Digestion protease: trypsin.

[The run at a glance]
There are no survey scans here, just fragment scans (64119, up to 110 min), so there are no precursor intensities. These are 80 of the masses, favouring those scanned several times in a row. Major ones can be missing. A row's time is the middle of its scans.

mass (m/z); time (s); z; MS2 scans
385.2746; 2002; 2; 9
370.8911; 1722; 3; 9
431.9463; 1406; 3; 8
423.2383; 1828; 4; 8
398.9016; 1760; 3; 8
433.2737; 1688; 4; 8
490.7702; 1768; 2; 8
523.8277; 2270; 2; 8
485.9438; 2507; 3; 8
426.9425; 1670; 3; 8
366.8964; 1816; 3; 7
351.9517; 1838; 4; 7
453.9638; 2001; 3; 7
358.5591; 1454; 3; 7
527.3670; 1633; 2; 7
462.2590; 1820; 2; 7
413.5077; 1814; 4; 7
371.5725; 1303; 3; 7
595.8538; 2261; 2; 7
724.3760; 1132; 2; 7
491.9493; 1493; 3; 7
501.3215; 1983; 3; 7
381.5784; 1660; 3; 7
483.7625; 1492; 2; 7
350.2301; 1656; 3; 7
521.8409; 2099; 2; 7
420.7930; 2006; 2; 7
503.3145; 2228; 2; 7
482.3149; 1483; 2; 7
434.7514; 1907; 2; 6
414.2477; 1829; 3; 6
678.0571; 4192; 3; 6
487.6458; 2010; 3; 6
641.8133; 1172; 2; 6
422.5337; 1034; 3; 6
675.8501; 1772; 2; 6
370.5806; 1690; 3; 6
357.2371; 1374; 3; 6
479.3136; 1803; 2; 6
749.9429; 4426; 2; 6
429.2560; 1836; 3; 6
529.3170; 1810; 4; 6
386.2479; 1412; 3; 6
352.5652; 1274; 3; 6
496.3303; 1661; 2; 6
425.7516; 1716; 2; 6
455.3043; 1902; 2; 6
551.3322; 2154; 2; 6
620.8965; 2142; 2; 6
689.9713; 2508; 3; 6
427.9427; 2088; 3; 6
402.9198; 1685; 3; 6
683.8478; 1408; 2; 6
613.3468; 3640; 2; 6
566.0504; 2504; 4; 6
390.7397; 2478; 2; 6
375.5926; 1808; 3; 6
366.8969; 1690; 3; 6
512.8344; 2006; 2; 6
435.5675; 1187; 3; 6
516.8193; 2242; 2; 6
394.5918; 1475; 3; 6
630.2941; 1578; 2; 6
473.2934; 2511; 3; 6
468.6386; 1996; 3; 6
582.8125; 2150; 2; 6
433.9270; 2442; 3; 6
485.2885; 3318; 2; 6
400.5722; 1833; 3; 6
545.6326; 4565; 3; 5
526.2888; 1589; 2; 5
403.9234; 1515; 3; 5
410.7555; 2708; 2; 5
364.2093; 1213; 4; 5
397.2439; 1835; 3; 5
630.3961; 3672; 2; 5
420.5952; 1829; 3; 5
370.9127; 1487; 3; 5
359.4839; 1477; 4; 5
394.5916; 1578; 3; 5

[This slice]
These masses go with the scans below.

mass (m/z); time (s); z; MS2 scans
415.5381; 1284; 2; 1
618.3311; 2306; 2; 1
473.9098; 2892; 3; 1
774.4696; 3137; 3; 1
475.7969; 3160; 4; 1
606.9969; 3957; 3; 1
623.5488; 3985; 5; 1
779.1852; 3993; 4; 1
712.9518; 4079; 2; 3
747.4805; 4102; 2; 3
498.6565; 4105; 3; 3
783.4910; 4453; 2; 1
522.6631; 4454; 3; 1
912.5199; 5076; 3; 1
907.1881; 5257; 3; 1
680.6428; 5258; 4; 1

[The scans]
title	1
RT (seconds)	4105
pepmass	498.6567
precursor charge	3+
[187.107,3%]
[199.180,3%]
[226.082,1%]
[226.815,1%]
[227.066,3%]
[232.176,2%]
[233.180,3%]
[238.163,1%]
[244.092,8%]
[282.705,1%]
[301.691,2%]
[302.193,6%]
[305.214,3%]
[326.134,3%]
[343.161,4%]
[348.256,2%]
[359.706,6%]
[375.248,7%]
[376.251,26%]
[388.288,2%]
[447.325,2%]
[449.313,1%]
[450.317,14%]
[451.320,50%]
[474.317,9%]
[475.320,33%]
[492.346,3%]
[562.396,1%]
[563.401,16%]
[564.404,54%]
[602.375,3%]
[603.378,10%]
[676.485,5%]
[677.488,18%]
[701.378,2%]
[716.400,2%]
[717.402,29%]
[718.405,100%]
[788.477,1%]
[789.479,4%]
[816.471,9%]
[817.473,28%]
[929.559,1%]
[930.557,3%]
Hits:
* [TMTpro]-AVQDVILK[TMTpro] (99%)
Annotation:
ion	m/z
y1	451.320
y2	564.404
y2++	282.705
y3	677.488
b1	376.251
b2	475.320
b3	603.378
b4	718.405
b5	817.473
b6	930.557
b4-NH3	701.378
a1	348.256
a2	447.325
a5	789.479
int QD	244.092
int VQD	343.161
cleaved tag	305.214

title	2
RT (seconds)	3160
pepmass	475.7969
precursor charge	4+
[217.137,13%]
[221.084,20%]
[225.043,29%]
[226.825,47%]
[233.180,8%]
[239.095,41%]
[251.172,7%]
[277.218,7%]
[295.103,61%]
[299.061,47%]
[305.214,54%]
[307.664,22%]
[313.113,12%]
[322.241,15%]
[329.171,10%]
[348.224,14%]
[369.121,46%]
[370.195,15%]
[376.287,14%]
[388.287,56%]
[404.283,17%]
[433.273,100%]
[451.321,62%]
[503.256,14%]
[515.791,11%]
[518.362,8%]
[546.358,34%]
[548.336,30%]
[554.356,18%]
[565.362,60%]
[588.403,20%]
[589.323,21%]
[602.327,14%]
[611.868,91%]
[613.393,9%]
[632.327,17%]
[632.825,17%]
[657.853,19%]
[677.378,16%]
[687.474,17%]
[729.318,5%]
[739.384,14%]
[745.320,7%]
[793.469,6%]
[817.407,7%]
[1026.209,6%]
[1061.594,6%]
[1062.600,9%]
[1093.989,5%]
Hits:
* [TMTpro]-QIEK[TMTpro]DLNK[TMTpro] (99%)
Annotation:
ion	m/z
y1	451.321
y2	565.362
y4	793.469
y5++	613.393
b1	433.273
b2	546.358
b4++	554.356
b5++	611.868
y2-NH3	548.336
a2	518.362
int EK[TMTpro]D	677.378
cleaved tag	305.214

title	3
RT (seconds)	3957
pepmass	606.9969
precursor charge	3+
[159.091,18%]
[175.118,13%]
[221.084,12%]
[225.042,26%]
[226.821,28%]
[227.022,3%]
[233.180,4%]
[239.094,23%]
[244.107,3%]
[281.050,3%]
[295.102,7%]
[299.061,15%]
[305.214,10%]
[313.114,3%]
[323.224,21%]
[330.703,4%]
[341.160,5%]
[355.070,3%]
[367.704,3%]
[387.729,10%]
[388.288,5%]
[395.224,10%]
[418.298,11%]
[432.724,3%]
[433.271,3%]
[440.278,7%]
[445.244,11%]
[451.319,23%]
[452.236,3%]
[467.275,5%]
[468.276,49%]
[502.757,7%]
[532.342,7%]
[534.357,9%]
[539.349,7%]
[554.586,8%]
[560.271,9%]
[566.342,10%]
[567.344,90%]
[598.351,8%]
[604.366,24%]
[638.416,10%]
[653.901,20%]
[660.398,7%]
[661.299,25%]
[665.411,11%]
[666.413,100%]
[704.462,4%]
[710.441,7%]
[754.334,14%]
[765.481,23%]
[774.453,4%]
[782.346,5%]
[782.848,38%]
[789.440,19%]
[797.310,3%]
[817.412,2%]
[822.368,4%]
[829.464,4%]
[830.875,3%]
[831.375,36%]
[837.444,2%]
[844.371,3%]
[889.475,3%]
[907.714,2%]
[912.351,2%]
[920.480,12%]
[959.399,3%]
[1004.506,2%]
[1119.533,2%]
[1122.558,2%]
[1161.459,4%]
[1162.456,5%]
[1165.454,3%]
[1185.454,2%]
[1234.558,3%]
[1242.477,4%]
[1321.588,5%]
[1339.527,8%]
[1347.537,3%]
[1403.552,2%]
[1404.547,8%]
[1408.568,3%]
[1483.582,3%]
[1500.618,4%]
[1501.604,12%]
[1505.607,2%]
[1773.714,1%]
Hits:
* [TMTpro]-LNQEMMAVM[Oxidation]K[TMTpro] (90%)
Annotation:
ion	m/z
y1	451.319
y2	598.351
b1	418.298
b2	532.342
b3	660.398
b4	789.440
b5	920.480
b7	1122.558
y2-CH4SO	534.357
y4-CH4SO	704.462
cleaved tag	305.214

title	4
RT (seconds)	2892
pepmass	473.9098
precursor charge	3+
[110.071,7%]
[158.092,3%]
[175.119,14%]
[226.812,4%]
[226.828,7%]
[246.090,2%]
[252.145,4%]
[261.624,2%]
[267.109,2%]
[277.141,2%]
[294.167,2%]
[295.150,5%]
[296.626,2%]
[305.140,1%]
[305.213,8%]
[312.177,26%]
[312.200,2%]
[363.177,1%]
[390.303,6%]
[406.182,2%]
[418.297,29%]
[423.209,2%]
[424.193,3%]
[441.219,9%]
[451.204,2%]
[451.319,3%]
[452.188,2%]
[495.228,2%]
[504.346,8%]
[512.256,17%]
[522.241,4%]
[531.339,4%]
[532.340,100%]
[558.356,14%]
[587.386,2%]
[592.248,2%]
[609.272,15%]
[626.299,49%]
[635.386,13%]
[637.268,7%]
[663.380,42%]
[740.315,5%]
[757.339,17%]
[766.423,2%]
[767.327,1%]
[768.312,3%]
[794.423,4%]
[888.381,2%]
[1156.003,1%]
Hits:
* [TMTpro]-LNMMNAEHR (99%)
Annotation:
ion	m/z
y1	175.119
y2	312.177
y3	441.219
y4	512.256
y5	626.299
y6	757.339
y7	888.381
b1	418.297
b2	532.340
b3	663.380
b4	794.423
y1-NH3	158.092
y2-H2O	294.167
y2-NH3	295.150
y3-H2O	423.209
y3-NH3	424.193
y4-NH3	495.228
y5-NH3	609.272
y5-NH3++	305.140
y6-NH3	740.315
a1	390.303
a2	504.346
a3	635.386
a4	766.423
int NM	246.090
int EH	267.109
int NAEH	452.188
imm(H)	110.071
cleaved tag	305.213

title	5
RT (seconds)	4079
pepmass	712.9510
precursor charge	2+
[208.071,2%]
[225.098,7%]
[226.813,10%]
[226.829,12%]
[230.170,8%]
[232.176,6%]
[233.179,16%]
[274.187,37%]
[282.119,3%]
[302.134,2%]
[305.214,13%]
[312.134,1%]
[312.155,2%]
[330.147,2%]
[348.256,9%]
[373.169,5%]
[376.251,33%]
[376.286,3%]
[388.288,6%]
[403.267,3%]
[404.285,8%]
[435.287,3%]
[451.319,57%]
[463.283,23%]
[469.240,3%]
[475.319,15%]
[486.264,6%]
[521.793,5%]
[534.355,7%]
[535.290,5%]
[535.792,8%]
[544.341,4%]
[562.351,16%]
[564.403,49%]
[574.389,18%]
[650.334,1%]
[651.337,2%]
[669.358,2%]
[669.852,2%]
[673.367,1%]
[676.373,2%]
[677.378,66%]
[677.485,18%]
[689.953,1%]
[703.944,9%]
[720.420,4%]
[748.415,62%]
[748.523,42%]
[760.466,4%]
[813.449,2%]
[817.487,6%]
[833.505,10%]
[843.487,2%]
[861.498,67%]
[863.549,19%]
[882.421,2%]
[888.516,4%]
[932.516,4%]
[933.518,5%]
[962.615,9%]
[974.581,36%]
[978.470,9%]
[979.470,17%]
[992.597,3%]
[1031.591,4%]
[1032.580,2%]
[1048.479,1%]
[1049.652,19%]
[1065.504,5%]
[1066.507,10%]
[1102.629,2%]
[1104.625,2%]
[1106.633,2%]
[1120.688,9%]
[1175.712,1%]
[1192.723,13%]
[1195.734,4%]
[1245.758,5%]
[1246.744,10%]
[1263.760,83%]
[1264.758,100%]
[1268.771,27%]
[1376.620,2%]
Hits:
* [TMTpro]-ASVDAILK[TMTpro] (99%)
Annotation:
ion	m/z
y1	451.319
y2	564.403
y3	677.485
y4	748.523
y5	863.549
y6	962.615
y7	1049.652
b1	376.251
b2	463.283
b3	562.351
b4	677.378
b5	748.415
b6	861.498
b7	974.581
b3-H2O	544.341
b6-H2O	843.487
a1	348.256
a2	435.287
a3	534.355
a5	720.420
a6	833.505
precursor-H2O++	703.944
int SVD	302.134
int SVDA	373.169
cleaved tag	305.214

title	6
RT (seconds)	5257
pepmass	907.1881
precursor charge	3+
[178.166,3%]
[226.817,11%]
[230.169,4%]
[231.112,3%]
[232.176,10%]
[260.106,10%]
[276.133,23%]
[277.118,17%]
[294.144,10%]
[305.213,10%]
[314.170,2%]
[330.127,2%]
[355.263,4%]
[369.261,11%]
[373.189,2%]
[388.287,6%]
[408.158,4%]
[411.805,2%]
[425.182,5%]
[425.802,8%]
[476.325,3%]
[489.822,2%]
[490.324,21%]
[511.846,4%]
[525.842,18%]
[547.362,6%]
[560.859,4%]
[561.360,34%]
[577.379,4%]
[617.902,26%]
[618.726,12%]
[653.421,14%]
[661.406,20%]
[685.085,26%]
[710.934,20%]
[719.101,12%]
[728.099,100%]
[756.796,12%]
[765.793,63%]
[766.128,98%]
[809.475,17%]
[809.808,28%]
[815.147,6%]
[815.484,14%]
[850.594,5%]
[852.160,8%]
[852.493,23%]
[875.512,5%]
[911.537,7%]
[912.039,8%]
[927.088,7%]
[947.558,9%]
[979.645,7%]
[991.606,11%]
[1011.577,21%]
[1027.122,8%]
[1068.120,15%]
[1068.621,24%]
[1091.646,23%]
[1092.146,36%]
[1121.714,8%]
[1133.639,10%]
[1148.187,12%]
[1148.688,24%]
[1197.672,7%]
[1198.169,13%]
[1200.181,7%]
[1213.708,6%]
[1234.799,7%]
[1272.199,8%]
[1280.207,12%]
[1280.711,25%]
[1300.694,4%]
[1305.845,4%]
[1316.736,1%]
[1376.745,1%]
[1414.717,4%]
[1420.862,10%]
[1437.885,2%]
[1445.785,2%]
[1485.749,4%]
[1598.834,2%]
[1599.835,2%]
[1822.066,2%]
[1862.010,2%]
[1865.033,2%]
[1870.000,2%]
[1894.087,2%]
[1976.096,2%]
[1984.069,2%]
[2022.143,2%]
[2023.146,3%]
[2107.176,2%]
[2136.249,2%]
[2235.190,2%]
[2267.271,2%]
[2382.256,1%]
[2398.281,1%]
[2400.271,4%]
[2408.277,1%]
Hits:
* [TMTpro]-K[TMTpro]IEAALADK[TMTpro]EAELMQF (99%)
Annotation:
ion	m/z
y2	294.144
y3	425.182
y9	1414.717
y10	1485.749
y11	1598.834
b1++	369.261
b2	850.594
b2++	425.802
b3	979.645
b3++	490.324
b4++	525.842
b5	1121.714
b5++	561.360
b6	1234.799
b6++	617.902
b7	1305.845
b7++	653.421
b8	1420.862
b8++	710.934
b9++	927.088
b10++	991.606
b11++	1027.122
b12++	1091.646
b13++	1148.187
b14++	1213.708
y2-H2O	276.133
y2-NH3	277.118
y3-NH3	408.158
int IEA	314.170
int EAE	330.127
int LMQ	373.189
cleaved tag	305.213
b12++ iso1	1092.146
b13++ iso1	1148.688
y11 iso1	1599.835

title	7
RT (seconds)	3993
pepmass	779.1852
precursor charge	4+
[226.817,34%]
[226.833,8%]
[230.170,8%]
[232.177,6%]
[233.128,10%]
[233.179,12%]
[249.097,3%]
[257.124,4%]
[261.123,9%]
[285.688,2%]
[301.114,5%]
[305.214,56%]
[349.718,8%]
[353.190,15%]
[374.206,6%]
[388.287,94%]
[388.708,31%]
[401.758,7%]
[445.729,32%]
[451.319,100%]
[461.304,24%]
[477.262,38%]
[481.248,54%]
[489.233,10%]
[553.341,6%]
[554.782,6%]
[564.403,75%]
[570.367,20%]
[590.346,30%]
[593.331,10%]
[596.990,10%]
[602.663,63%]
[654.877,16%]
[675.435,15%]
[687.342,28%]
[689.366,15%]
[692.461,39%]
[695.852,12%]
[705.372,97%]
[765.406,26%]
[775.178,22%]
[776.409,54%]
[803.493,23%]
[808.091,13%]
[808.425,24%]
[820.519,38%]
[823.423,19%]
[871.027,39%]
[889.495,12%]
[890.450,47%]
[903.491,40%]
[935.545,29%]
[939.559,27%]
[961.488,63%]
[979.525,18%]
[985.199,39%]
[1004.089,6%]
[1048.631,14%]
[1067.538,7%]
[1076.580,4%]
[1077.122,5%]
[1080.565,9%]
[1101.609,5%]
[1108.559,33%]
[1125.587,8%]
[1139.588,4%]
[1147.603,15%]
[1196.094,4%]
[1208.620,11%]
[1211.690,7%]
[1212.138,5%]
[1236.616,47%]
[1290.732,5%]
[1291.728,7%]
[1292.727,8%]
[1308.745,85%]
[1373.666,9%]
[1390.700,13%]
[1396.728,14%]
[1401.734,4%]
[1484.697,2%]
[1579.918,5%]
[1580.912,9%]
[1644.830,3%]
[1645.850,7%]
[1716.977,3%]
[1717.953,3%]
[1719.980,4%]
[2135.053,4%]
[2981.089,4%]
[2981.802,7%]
Hits:
* [TMTpro]-GDIDANAFQHK[TMTpro]PYLDQQLK[TMTpro] (65%)
* [TMTpro]-GDIDANAFQHK[TMTpro]PYLDQQIK[TMTpro] (35%)
Annotation for the first candidate:
ion	m/z
y1	451.319
y2	564.403
y3	692.461
y4	820.519
y5	935.545
y6	1048.631
y7	1211.690
y8	1308.745
y8++	654.877
y9++	871.027
y10++	939.559
y12++	1077.122
b2	477.262
b3	590.346
b4	705.372
b5	776.409
b6	890.450
b7	961.488
b8	1108.559
b9	1236.616
b10	1373.666
b10++	687.342
b11++	903.491
b11+++	602.663
b13+++	689.366
b15++	1147.603
b15+++	765.406
b16+++	808.091
y3-NH3	675.435
y4-NH3	803.493
y8-H2O	1290.732
y8-NH3	1291.728
a8	1080.565
a9	1208.620
int PY-CO	233.128
int QQ	257.124
int PY	261.123
int DAN	301.114
int PYL	374.206
int PYLD	489.233
int HK[TMTpro]	570.367
cleaved tag	305.214
b16+++ iso1	808.425
y8-NH3 iso1	1292.727

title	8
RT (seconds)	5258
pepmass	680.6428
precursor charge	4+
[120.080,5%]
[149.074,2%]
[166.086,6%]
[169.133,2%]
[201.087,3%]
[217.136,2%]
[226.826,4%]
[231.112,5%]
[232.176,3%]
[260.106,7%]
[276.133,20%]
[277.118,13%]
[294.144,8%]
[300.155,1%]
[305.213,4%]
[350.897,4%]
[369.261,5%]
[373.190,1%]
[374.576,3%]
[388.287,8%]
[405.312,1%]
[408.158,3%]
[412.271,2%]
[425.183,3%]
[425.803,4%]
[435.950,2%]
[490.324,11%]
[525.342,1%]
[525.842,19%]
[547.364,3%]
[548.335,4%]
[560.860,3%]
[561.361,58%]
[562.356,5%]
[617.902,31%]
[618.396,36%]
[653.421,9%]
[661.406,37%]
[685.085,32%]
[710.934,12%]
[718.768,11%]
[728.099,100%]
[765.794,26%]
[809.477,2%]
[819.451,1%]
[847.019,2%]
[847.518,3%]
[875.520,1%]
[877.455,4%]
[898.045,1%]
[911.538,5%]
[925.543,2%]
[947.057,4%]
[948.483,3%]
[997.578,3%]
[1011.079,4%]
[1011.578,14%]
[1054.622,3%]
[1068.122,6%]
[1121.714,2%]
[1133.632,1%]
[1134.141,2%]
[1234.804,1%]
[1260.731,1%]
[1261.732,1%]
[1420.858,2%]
The same neutral mass as scan 6, in a different charge state and at about the same time. The peaks in common include that scan's b5++, b6, b6++, b7++, b8, b8++, y2 and y3.
Hits:
* [TMTpro]-K[TMTpro]IEAALADK[TMTpro]EAELMQF (99%)
Annotation:
ion	m/z
y1	166.086
y2	294.144
y3	425.183
b1++	369.261
b2++	425.803
b3++	490.324
b4++	525.842
b5	1121.714
b5++	561.361
b6	1234.804
b6++	617.902
b7++	653.421
b8	1420.858
b8++	710.934
b9+++	618.396
b10+++	661.406
b11+++	685.085
b12+++	728.099
b13+++	765.794
b14+++	809.477
y2-H2O	276.133
y2-NH3	277.118
y3-NH3	408.158
int EA	201.087
int MQ	260.106
int LAD	300.155
int LMQ	373.190
int DK[TMTpro]	548.335
imm(F)	120.080
cleaved tag	305.213

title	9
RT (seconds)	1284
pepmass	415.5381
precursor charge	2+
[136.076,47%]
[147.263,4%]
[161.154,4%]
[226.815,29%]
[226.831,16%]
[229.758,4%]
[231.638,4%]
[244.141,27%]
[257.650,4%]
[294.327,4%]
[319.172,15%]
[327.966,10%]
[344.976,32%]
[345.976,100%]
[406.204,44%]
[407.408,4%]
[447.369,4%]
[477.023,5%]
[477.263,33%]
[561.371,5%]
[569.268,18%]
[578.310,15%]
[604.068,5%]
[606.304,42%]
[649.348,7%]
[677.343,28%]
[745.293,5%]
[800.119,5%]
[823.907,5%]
Hits: unidentified

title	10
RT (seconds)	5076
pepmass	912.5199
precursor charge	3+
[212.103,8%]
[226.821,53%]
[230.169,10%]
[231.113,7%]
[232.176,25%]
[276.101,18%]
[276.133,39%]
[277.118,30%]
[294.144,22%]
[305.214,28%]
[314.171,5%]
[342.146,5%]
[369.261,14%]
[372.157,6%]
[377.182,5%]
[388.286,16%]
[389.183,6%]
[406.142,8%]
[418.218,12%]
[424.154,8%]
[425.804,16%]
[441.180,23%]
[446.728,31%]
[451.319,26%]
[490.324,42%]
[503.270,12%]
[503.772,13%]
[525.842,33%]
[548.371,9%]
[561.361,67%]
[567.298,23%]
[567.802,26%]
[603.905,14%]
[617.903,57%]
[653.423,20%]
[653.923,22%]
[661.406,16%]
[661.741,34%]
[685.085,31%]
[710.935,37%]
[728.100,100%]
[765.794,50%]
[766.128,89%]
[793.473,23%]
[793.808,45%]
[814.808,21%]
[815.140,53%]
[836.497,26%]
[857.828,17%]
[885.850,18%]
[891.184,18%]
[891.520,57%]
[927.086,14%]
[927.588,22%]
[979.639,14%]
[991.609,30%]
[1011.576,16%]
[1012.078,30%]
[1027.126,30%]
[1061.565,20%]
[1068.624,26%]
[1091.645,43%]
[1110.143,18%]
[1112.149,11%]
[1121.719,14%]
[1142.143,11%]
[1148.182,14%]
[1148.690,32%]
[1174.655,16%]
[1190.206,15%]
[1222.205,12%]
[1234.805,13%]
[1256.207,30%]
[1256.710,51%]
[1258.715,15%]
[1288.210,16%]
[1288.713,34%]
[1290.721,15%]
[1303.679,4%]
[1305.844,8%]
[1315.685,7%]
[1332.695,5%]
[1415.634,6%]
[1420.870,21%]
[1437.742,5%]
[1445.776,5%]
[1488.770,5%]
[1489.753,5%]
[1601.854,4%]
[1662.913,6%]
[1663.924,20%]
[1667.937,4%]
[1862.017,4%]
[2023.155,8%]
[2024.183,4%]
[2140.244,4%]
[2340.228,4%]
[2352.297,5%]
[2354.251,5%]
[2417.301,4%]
Against scan 6, this peptide measures about 16.00 Da heavier. The peaks in common include that scan's b8, b8++, b9++, b10++, b11++, b12++, b13++ and y2. Moved by the same mass: scan 6's y3 to 441.180.
Hits:
* [TMTpro]-K[TMTpro]IEAALADK[TMTpro]EAELM[Oxidation]QF (99%)
Annotation:
ion	m/z
y2	294.144
y3	441.180
y8	1315.685
b1++	369.261
b2++	425.804
b3	979.639
b3++	490.324
b4++	525.842
b5	1121.719
b5++	561.361
b6	1234.805
b6++	617.903
b7	1305.844
b7++	653.423
b8	1420.870
b8++	710.935
b9++	927.086
b10++	991.609
b11++	1027.126
b12++	1091.645
b13++	1148.182
y2-H2O	276.133
y2-NH3	277.118
y3-CH4SO	377.182
y3-NH3	424.154
precursor-CH4SO+++	891.184
int IEA	314.171
int LM[Oxidation]Q	389.183
cleaved tag	305.214
b7++ iso1	653.923
precursor-CH4SO+++ iso1	891.520
b9++ iso1	927.588
b13++ iso1	1148.690

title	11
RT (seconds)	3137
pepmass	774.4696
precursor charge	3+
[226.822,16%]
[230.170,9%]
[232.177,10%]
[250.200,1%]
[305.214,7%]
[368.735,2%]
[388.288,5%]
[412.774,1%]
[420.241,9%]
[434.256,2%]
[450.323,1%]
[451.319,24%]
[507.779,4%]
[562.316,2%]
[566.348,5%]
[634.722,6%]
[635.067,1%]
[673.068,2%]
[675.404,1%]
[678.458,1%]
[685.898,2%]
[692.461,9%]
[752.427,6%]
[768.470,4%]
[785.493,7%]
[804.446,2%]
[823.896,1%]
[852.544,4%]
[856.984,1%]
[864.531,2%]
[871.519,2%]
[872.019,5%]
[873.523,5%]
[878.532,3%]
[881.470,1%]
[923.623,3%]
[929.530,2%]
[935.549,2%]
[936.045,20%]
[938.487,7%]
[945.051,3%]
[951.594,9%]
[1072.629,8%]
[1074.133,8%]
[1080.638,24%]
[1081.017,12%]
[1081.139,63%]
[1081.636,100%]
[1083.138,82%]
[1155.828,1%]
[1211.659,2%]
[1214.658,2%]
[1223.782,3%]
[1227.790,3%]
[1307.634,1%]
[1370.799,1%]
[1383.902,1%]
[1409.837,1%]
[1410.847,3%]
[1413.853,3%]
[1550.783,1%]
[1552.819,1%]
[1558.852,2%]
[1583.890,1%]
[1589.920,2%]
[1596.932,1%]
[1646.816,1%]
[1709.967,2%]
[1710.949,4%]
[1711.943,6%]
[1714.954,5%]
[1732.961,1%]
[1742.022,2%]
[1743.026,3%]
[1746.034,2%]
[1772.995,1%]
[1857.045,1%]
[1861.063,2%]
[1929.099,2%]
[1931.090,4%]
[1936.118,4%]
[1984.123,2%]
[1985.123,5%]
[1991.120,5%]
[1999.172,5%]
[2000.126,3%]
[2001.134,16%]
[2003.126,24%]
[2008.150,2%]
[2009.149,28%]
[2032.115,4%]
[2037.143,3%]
Hits:
* [TMTpro]-DK[TMTpro]VK[TMTpro]GEWDK[TMTpro] (99%)
Annotation:
ion	m/z
y1	451.319
y2	566.348
y3	752.427
y4	881.470
y5	938.487
y6	1370.799
y6++	685.898
y8+++	634.722
b1	420.241
b2	852.544
b4	1383.902
b4++	692.461
b6++	785.493
b7++	878.532
b8++	936.045
a3	923.623
precursor-H2O+++	768.470
cleaved tag	305.214

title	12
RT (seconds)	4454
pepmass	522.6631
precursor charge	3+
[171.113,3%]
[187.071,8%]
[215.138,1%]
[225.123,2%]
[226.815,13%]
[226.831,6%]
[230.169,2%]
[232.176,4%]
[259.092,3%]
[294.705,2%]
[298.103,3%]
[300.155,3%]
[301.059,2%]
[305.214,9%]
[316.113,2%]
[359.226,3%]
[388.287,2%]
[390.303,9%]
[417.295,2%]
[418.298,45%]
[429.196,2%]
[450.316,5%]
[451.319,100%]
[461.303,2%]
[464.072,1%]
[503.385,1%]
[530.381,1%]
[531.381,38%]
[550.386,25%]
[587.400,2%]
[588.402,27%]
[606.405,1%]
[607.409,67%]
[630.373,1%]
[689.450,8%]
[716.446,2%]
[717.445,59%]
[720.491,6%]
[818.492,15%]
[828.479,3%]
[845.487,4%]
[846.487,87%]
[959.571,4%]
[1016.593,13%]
Hits:
* [TMTpro]-IIGEQ[Deamidated]LGVK[TMTpro] (99%)
Annotation:
ion	m/z
y1	451.319
y2	550.386
y3	607.409
y4	720.491
b1	418.298
b2	531.381
b3	588.402
b4	717.445
b5	846.487
b6	959.571
b7	1016.593
b5-H2O	828.479
a1	390.303
a2	503.385
a4	689.450
a5	818.492
int IG	171.113
int GE	187.071
int EQ[Deamidated]	259.092
int GEQ[Deamidated]-H2O	298.103
int IGE	300.155
int GEQ[Deamidated]	316.113
int IGEQ[Deamidated]	429.196
cleaved tag	305.214

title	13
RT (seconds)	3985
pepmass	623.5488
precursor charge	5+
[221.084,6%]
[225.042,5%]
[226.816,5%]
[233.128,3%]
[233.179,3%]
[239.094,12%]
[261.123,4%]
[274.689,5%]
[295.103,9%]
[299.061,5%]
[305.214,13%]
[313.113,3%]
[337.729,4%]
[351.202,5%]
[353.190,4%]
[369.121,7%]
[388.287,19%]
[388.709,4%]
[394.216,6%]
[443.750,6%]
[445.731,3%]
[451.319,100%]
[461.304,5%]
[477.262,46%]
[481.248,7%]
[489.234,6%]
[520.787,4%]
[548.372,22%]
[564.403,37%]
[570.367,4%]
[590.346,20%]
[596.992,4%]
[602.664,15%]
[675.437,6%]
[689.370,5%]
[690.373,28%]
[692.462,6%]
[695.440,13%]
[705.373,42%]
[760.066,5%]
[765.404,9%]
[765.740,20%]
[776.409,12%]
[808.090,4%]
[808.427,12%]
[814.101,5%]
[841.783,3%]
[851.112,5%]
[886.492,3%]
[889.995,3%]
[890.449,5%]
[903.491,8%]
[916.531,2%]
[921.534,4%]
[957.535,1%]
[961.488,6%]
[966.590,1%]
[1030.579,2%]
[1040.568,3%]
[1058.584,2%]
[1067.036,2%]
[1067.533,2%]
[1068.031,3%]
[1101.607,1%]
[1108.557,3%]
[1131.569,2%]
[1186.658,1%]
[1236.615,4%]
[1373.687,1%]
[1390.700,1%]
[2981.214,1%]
Hits:
* [TMTpro]-GDIDANAFQHK[TMTpro]PYLDQQLK[TMTpro] (65%)
* [TMTpro]-GDIDANAFQHK[TMTpro]PYLDQQIK[TMTpro] (35%)
Annotation for the first candidate:
ion	m/z
y1	451.319
y2	564.403
y3	692.462
b2	477.262
b3	590.346
b4	705.373
b5	776.409
b6	890.449
b7	961.488
b8	1108.557
b9	1236.615
b10	1373.687
b11++	903.491
b11+++	602.664
b13+++	689.370
b15+++	765.404
b16+++	808.090
y3-NH3	675.437
int PY-CO	233.128
int PY	261.123
int PYLD	489.234
int HK[TMTpro]	570.367
cleaved tag	305.214
b15+++ iso1	765.740
b16+++ iso1	808.427

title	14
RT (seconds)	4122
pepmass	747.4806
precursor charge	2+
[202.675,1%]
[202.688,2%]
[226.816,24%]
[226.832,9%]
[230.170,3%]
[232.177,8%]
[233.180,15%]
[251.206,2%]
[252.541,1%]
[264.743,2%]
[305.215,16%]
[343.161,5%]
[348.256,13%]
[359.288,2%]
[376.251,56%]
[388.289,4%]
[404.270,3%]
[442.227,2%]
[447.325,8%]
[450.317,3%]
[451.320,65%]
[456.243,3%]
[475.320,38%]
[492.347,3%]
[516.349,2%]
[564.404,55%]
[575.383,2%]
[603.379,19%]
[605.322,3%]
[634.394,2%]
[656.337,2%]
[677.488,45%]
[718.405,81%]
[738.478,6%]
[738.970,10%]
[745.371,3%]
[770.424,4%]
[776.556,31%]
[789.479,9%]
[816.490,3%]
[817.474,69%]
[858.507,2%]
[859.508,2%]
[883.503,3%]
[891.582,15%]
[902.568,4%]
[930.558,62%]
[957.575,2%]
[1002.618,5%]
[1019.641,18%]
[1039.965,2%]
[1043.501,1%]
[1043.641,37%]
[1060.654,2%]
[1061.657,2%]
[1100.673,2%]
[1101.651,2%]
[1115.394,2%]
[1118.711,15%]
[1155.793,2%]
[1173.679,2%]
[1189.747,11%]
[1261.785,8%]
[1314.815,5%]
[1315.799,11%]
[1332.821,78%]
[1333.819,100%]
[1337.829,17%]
Same neutral mass as scan 1, in a different charge state and at about the same time. Shared peaks include scan 1's b2, b3, b4, b5, b6, y1, y2 and y3.
Hits:
* [TMTpro]-AVQDVILK[TMTpro] (99%)
Annotation:
ion	m/z
y1	451.320
y2	564.404
y3	677.488
y4	776.556
y5	891.582
y6	1019.641
y7	1118.711
b1	376.251
b2	475.320
b3	603.379
b4	718.405
b5	817.474
b6	930.558
b7	1043.641
y6-NH3	1002.618
a1	348.256
a2	447.325
a3	575.383
a5	789.479
a6	902.568
precursor-H2O++	738.478
precursor-NH3++	738.970
int VQD	343.161
int VQDV	442.227
int QDVI	456.243
cleaved tag	305.215

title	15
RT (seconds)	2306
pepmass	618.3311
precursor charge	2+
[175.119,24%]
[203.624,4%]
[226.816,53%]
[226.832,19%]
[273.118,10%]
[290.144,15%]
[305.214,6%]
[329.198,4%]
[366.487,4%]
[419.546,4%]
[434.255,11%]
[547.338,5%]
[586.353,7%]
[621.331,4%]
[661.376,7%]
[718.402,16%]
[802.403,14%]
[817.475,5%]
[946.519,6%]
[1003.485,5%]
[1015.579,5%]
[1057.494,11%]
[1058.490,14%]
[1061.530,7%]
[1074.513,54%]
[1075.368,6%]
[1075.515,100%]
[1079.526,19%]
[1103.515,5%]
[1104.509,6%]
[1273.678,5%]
Hits:
* [TMTpro]-EINGVEDR (99%)
Annotation:
ion	m/z
y1	175.119
y2	290.144
y7	802.403
b1	434.255
b2	547.338
b3	661.376
b4	718.402
b5	817.475
b6	946.519
b7	1061.530
y2-NH3	273.118
cleaved tag	305.214

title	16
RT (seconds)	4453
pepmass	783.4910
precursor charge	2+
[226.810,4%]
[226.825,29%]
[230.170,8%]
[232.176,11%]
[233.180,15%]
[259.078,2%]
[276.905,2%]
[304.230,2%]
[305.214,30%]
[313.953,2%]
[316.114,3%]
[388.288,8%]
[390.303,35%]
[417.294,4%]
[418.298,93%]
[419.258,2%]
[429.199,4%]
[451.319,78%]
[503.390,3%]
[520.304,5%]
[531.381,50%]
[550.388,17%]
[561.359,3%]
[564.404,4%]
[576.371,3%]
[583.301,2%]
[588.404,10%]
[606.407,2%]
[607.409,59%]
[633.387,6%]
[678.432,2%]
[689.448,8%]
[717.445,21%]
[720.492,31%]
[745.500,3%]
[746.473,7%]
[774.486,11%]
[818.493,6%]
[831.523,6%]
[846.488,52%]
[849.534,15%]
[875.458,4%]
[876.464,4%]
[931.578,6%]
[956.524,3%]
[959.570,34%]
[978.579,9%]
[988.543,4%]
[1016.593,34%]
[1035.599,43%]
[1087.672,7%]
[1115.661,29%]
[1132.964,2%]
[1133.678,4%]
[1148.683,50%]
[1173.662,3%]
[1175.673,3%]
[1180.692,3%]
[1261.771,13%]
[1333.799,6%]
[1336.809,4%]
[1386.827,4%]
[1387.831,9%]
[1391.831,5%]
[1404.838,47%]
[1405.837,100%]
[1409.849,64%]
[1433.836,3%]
The same neutral mass as scan 12, at another charge and at about the same time. Shared peaks include scan 12's b4, b5, b6, b7, y1, y2, y3 and y4.
Hits:
* [TMTpro]-IIGEQ[Deamidated]LGVK[TMTpro] (99%)
Annotation:
ion	m/z
y1	451.319
y2	550.388
y3	607.409
y4	720.492
y5	849.534
y6	978.579
y7	1035.599
y8	1148.683
b1	418.298
b2	531.381
b3	588.404
b4	717.445
b5	846.488
b6	959.570
b7	1016.593
b8	1115.661
a1	390.303
a2	503.390
a4	689.448
a5	818.493
a6	931.578
a8	1087.672
precursor-H2O++	774.486
int GEQ[Deamidated]	316.114
int IGEQ[Deamidated]	429.199
cleaved tag	305.214

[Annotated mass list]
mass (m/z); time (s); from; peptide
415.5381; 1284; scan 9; no label
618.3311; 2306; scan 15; [TMTpro]-EINGVEDR
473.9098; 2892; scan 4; [TMTpro]-LNMMNAEHR
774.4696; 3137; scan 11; [TMTpro]-DK[TMTpro]VK[TMTpro]GEWDK[TMTpro]
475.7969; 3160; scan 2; [TMTpro]-QIEK[TMTpro]DLNK[TMTpro]
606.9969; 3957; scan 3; [TMTpro]-LNQEMMAVM[Oxidation]K[TMTpro]
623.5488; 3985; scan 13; [TMTpro]-GDIDANAFQHK[TMTpro]PYLDQQLK[TMTpro] (I or L uncertain)
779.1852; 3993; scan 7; [TMTpro]-GDIDANAFQHK[TMTpro]PYLDQQLK[TMTpro] (I or L uncertain)
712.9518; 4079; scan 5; [TMTpro]-ASVDAILK[TMTpro]
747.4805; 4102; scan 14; [TMTpro]-AVQDVILK[TMTpro]
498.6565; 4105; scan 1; [TMTpro]-AVQDVILK[TMTpro]
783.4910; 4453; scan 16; [TMTpro]-IIGEQ[Deamidated]LGVK[TMTpro]
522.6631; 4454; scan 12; [TMTpro]-IIGEQ[Deamidated]LGVK[TMTpro]
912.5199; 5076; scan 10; [TMTpro]-K[TMTpro]IEAALADK[TMTpro]EAELM[Oxidation]QF
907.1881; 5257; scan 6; [TMTpro]-K[TMTpro]IEAALADK[TMTpro]EAELMQF
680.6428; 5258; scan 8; [TMTpro]-K[TMTpro]IEAALADK[TMTpro]EAELMQF